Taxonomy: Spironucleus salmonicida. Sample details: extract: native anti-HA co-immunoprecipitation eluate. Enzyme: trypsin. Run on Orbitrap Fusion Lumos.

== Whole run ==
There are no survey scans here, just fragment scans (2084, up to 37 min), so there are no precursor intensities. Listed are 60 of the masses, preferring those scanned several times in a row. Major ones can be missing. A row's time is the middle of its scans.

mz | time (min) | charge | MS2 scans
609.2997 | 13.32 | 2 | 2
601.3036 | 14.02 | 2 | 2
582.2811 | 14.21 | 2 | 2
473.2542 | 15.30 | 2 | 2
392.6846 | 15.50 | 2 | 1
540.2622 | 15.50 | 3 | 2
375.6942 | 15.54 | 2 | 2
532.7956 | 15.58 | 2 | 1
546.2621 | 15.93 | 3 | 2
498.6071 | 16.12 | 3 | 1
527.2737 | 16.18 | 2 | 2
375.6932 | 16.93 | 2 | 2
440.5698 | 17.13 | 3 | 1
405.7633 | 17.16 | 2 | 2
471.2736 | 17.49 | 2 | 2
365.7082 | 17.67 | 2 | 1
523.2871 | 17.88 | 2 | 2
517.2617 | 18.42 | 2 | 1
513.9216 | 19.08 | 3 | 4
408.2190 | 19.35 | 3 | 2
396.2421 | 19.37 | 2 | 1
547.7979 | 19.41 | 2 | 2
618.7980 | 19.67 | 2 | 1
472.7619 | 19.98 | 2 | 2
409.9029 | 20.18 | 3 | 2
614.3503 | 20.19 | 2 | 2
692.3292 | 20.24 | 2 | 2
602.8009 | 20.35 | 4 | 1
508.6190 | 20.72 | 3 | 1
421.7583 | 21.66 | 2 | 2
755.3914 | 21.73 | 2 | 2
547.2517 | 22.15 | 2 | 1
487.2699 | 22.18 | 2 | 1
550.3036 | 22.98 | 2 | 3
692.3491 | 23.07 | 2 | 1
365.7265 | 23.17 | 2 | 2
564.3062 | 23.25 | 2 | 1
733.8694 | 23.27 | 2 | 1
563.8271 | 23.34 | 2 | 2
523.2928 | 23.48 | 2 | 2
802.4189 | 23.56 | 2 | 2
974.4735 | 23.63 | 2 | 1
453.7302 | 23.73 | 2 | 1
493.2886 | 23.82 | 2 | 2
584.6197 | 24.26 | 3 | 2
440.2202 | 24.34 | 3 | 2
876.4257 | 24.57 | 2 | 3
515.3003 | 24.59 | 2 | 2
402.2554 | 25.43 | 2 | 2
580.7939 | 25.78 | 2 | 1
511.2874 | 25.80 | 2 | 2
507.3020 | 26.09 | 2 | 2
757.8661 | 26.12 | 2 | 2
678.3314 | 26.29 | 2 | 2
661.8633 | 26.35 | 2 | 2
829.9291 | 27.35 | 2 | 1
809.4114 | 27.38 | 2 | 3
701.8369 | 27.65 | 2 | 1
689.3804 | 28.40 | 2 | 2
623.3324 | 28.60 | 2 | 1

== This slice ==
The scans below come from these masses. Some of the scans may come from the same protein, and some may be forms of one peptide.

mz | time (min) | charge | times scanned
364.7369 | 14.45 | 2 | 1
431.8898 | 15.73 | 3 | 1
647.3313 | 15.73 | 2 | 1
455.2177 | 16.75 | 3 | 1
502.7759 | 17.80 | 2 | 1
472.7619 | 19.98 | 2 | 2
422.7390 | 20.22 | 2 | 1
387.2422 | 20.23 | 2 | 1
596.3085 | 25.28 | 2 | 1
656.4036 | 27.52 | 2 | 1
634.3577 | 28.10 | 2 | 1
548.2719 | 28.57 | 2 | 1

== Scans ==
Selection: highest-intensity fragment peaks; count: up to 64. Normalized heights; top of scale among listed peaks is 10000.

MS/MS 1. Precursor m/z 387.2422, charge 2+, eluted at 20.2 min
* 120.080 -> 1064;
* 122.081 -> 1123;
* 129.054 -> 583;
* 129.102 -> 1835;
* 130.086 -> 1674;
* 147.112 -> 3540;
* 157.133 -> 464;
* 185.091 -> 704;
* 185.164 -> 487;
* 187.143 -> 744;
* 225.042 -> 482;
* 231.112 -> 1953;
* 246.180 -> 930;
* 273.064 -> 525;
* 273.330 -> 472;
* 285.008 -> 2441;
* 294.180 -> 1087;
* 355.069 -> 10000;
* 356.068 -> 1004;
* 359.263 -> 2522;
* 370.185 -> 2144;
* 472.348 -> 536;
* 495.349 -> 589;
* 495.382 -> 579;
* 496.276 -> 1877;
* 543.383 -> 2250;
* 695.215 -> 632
Top hit: ETAILVK
How sure: good, 95%
Peak annotations:
- y1, 147.112
- y3, 359.263
- y5, 543.383
- y1-H2O, 129.102
- y1-NH3, 130.086
- y2, 246.180
- y4, 472.348

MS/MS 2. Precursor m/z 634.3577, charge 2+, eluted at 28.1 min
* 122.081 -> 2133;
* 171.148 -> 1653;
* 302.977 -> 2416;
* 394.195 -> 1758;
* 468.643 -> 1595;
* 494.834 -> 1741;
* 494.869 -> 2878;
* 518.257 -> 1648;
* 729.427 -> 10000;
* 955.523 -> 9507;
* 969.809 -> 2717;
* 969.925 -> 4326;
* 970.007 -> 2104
Top hit: VVNPEPLQMLK
How sure: tentative, 60%
Close rivals: anything else, tentative, 40%
Peak annotations:
- y6, 729.427
- y8, 955.523
- a2, 171.148

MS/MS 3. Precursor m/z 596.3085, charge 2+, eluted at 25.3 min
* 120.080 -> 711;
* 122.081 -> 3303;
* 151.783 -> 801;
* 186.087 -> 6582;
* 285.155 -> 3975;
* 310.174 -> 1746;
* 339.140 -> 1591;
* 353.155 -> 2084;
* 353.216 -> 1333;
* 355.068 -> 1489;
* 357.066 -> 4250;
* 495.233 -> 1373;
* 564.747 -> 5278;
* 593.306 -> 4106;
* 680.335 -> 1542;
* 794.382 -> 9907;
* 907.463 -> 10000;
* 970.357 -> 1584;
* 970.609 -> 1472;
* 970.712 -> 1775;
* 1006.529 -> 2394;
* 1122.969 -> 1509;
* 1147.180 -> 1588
Top hit: ANVINSPWYK
How sure: firm, 99%
Peak annotations:
- y7, 907.463
- y6, 794.382
- b2, 186.087
- y4, 593.306
- b3, 285.155
- y8, 1006.529
- y2, 310.174
- y5, 680.335

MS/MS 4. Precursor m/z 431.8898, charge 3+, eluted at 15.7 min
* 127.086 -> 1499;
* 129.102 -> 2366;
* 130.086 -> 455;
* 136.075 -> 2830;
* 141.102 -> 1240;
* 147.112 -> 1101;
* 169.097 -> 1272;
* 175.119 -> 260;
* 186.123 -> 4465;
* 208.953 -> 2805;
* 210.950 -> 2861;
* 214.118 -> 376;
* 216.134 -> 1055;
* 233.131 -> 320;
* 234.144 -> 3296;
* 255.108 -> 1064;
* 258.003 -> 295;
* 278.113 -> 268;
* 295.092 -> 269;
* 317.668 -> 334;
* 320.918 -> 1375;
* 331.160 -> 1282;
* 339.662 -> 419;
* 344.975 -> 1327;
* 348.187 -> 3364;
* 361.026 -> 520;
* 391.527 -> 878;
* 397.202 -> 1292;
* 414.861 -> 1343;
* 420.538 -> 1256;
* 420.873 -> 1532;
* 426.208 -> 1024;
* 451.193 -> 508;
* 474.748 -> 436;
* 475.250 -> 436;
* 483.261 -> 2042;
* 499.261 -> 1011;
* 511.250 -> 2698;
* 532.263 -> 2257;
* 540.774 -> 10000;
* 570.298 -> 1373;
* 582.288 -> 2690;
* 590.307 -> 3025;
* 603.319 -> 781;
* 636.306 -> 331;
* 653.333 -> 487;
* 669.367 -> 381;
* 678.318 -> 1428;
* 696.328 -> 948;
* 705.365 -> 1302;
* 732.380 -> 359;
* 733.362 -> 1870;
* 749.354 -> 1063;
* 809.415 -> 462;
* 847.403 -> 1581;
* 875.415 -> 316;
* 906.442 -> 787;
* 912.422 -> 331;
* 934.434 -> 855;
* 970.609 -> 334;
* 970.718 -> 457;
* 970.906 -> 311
Top hit: NVDRLNAYNSK
How sure: firm, 99%
Peak annotations:
- y9²⁺, 540.774
- a2, 186.123
- y3, 348.187
- y2, 234.144
- y10²⁺, 590.307
- Y immonium, 136.075
- y4, 511.250
- y5, 582.288
- y1-H2O, 129.102
- y9-NH3²⁺, 532.263
- y8²⁺, 483.261
- y6-H2O, 678.318
- y3-NH3, 331.160
- y1, 147.112
- y2-H2O, 216.134
- int. DRLN, 499.261
- y6, 696.328
- y7, 809.415
- y1-NH3, 130.086
- y8-NH3²⁺ isotope, 475.250
- y8-NH3²⁺, 474.748
- y6-H2O²⁺, 339.662
- b2, 214.118
- int. YN, 278.113

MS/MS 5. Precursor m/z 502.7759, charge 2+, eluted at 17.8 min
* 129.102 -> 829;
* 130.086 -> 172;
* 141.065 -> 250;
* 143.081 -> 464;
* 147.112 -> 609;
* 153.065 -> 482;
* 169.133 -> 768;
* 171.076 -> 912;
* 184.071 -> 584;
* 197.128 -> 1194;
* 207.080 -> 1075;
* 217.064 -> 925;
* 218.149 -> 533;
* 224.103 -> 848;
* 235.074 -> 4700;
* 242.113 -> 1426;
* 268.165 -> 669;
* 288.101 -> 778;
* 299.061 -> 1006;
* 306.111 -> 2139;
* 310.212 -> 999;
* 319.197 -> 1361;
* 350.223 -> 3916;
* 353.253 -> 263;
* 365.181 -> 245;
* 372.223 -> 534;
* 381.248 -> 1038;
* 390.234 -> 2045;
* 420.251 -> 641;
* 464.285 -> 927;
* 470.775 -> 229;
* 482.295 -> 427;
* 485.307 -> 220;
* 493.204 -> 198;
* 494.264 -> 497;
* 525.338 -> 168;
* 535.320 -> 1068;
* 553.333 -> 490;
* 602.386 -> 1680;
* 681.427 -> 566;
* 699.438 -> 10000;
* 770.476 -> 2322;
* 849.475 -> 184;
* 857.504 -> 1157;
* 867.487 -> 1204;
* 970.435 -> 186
Top hit: M(+15.99)SAPVIATAK
How sure: firm, 99%
Peak annotations:
- y7, 699.438
- b2, 235.074
- y7²⁺, 350.223
- y8, 770.476
- b3, 306.111
- y4, 390.234
- y6, 602.386
- b3-CH4SO, 242.113
- y3, 319.197
- int. PV, 197.128
- y9, 857.504
- a2, 207.080
- int. APVI, 381.248
- int. PVI, 310.212
- b2-H2O, 217.064
- b2-CH4SO, 171.076
- y1-H2O, 129.102
- b3-H2O, 288.101
- int. PV-CO, 169.133
- int. APV, 268.165
- y9-H2O²⁺, 420.251
- y1, 147.112
- y7-H2O, 681.427
- y4-H2O, 372.223
- y2, 218.149
- precursor-NH3²⁺, 494.264
- int. PVIATA, 553.333
- int. PVIAT, 482.295
- precursor-CH4SO²⁺, 470.775
- y5-H2O, 485.307
- y1-NH3, 130.086

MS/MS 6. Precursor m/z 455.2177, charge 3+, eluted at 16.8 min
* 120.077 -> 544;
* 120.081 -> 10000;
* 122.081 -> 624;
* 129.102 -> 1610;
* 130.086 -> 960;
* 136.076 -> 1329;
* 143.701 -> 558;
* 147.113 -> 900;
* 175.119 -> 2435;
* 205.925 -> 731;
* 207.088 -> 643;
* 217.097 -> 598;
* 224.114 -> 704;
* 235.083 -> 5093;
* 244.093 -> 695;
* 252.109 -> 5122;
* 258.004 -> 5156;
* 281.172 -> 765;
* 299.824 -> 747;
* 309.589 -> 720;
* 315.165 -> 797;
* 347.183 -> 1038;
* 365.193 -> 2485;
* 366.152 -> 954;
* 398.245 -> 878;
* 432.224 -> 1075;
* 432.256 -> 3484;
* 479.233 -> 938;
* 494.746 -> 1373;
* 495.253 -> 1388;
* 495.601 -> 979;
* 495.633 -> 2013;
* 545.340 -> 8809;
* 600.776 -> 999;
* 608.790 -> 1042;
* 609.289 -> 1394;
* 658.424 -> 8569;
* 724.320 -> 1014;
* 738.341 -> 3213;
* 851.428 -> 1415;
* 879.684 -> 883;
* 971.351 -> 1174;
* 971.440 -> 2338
Top hit: FNNHLNEYNAK
How sure: firm, 98%
Peak annotations:
- F immonium, 120.081
- y6, 738.341
- int. NHL, 365.193
- y1-H2O, 129.102
- y7, 851.428
- y10²⁺ isotope, 609.289
- y4, 495.253
- y8²⁺, 494.746
- Y immonium, 136.076
- y10²⁺, 608.790
- y1-NH3, 130.086
- int. NNH, 366.152
- int. NNHL, 479.233
- y1, 147.113
- y3-NH3, 315.165

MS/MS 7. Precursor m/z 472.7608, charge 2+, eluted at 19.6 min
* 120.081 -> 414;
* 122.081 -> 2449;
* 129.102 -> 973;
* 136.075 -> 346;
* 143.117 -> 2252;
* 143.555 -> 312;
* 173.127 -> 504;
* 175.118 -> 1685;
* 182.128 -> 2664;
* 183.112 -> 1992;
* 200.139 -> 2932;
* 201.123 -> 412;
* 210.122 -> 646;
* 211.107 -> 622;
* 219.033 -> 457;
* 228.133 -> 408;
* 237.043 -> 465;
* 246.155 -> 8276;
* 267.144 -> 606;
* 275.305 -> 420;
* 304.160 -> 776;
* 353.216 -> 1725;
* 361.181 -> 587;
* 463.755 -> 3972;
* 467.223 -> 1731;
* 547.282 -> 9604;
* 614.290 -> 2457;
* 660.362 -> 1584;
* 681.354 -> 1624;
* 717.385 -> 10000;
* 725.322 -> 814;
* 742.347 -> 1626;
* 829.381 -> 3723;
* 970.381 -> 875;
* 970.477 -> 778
Top hit: QVGISVDAR
How sure: firm, 99%
Peak annotations:
- y7, 717.385
- y5, 547.282
- y2, 246.155
- precursor-H2O²⁺, 463.755
- a2, 200.139
- int. IS-H2O, 183.112
- y1, 175.118
- b7-H2O, 681.354
- y6, 660.362
- b2-H2O, 210.122
- b2-NH3, 211.107
- b3-H2O, 267.144
- y3, 361.181
- int. IS-CO, 173.127
- int. IS, 201.123
- b2, 228.133

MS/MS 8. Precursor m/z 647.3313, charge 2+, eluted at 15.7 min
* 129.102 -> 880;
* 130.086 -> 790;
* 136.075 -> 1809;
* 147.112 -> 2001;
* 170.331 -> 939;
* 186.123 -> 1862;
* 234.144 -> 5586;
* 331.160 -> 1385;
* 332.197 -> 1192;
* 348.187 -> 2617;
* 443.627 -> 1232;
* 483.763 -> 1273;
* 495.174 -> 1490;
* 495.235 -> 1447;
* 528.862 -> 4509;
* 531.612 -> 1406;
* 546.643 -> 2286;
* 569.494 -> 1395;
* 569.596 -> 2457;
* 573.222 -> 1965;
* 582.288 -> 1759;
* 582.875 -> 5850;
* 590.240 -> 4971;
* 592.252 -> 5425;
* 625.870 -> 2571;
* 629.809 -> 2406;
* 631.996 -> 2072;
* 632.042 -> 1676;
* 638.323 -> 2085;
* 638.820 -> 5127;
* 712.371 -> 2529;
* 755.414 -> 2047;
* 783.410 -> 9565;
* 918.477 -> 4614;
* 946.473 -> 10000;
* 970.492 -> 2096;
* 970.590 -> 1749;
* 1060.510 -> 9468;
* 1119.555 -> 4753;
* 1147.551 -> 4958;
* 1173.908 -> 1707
Same neutral mass as scan 4, in a different charge state and at about the same time. The peaks in common include scan 4's y1, y2, y3 and y5.
Top hit: NVDRLNAYNSK
How sure: firm, 99%
Peak annotations:
- b8, 946.473
- b7, 783.410
- b9, 1060.510
- y2, 234.144
- precursor-NH3²⁺, 638.820
- b10, 1147.551
- a10, 1119.555
- a8, 918.477
- y3, 348.187
- b6, 712.371
- precursor-H2O²⁺, 638.323
- a7, 755.414
- y1, 147.112
- a2, 186.123
- Y immonium, 136.075
- y5, 582.288
- y3-NH3, 331.160
- y1-H2O, 129.102
- y1-NH3, 130.086

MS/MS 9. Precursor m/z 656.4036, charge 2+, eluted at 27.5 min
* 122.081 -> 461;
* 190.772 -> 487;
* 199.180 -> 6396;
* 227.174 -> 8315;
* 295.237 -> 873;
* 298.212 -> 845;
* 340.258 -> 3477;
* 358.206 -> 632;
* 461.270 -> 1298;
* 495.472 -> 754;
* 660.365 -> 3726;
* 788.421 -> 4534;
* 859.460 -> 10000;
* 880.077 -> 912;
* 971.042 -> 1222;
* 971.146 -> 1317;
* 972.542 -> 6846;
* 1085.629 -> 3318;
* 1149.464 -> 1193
Top hit: LLLLAQAQSVQK
How sure: firm, 99%
Peak annotations:
- y8, 859.460
- b2, 227.174
- y9, 972.542
- a2, 199.180
- y7, 788.421
- y6, 660.365
- b3, 340.258
- y10, 1085.629
- y4, 461.270
- int. LLA, 298.212

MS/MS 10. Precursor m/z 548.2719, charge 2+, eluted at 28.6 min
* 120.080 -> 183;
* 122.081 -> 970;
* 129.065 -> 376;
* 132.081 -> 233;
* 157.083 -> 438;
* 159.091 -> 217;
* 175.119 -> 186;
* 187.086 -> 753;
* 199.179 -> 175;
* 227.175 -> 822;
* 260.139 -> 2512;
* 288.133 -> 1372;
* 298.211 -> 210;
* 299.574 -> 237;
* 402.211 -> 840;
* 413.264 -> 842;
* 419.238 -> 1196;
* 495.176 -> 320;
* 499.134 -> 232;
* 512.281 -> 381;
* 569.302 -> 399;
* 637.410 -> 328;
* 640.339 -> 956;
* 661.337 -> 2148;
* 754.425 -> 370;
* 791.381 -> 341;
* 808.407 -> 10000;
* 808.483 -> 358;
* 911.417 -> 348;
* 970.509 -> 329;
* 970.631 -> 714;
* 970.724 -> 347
Top hit: TWFNQPFR
How sure: firm, 98%
Peak annotations:
- y6, 808.407
- a2, 260.139
- y5, 661.337
- b2, 288.133
- y3, 419.238
- y3-NH3, 402.211
- y6-NH3, 791.381
- W immonium, 159.091
- y1, 175.119
- F immonium, 120.080

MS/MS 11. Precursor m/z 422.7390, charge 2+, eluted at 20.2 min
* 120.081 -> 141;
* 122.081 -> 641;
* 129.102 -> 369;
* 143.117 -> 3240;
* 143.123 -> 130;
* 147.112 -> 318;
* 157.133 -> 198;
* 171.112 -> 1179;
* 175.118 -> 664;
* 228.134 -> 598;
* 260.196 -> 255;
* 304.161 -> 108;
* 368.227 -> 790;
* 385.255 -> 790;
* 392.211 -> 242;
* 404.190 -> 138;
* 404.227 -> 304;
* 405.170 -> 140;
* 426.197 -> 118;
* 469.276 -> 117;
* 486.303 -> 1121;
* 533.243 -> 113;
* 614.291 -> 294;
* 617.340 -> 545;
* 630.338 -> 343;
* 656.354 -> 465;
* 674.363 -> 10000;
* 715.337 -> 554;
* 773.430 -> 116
Top hit: AVGMTPIR
How sure: firm, 99%
Peak annotations:
- y6, 674.363
- a2, 143.117
- b2, 171.112
- y4, 486.303
- y3-NH3, 368.227
- y3, 385.255
- y1, 175.118
- b3, 228.134
- y5, 617.340
- y6-H2O, 656.354
- y4-NH3, 469.276
- y7, 773.430

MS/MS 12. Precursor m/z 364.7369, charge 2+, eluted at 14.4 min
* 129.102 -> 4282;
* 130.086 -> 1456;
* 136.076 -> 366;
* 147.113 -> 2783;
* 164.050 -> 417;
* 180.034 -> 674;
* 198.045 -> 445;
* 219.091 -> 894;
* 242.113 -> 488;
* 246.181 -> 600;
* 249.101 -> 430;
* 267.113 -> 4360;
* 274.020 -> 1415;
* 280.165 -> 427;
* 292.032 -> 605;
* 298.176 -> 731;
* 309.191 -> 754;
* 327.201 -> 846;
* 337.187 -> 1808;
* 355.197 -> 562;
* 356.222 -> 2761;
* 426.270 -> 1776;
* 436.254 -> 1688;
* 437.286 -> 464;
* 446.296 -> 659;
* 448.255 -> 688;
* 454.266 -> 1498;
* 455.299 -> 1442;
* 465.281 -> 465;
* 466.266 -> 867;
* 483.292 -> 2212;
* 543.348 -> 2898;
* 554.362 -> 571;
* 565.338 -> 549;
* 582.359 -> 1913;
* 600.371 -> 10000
Top hit: KGPSLVK
How sure: good, 90%
Peak annotations:
- y6, 600.371
- y1-H2O, 129.102
- y5, 543.348
- y1, 147.113
- precursor-NH3²⁺, 356.222
- b5, 483.292
- b6, 582.359
- y1-NH3, 130.086
- a5, 455.299
- b5-NH3, 466.266
- int. PSL, 298.176
- y4, 446.296
- y2, 246.181
- a6, 554.362
- int. GPSL, 355.197
- b6-NH3, 565.338
- int. GPS, 242.113
- b5-H2O, 465.281
- int. PSL-H2O, 280.165

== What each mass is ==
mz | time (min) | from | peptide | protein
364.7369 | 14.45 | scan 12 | KGPSLVK | Ribosomal protein L13 (V6LAZ2)
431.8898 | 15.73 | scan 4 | NVDRLNAYNSK | Ribosomal protein L13 (V6LAZ2)
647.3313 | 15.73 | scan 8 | NVDRLNAYNSK | Ribosomal protein L13 (V6LAZ2)
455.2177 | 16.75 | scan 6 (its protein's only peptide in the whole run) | FNNHLNEYNAK | Uncharacterized protein (V6LXP2) (rests on one peptide)
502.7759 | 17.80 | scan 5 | M(+15.99)SAPVIATAK | Ribosomal protein L13 (V6LAZ2)
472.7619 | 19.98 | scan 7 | QVGISVDAR | Ribosomal protein L13 (V6LAZ2)
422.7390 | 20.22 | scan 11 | AVGMTPIR | Ribosomal protein L13 (V6LAZ2)
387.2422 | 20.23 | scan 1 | ETAILVK | asparagine--tRNA ligase (V6LAQ9)
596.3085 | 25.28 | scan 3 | ANVINSPWYK | PPi-type phosphoenolpyruvate carboxykinase lobe 2 domain-containing protein (A0A9P8LLR9)
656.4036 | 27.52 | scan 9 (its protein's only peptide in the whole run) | LLLLAQAQSVQK | Replication factor C, subunit 5 (V6LE23) (rests on one peptide)
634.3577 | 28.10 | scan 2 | VVNPEPLQMLK (uncertain) | asparagine--tRNA ligase (V6LAQ9), if the peptide is right
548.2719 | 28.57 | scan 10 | TWFNQPFR | Ribosomal protein L13 (V6LAZ2)

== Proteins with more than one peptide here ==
- Scans 4, 5, 7, 8, 10, 11 and 12: 6 peptides of Ribosomal protein L13 (SS50377_18978, V6LAZ2). These scans cover residues 19-33, 84-91, 94-102, 114-124 and 151-160 of its 198 residues.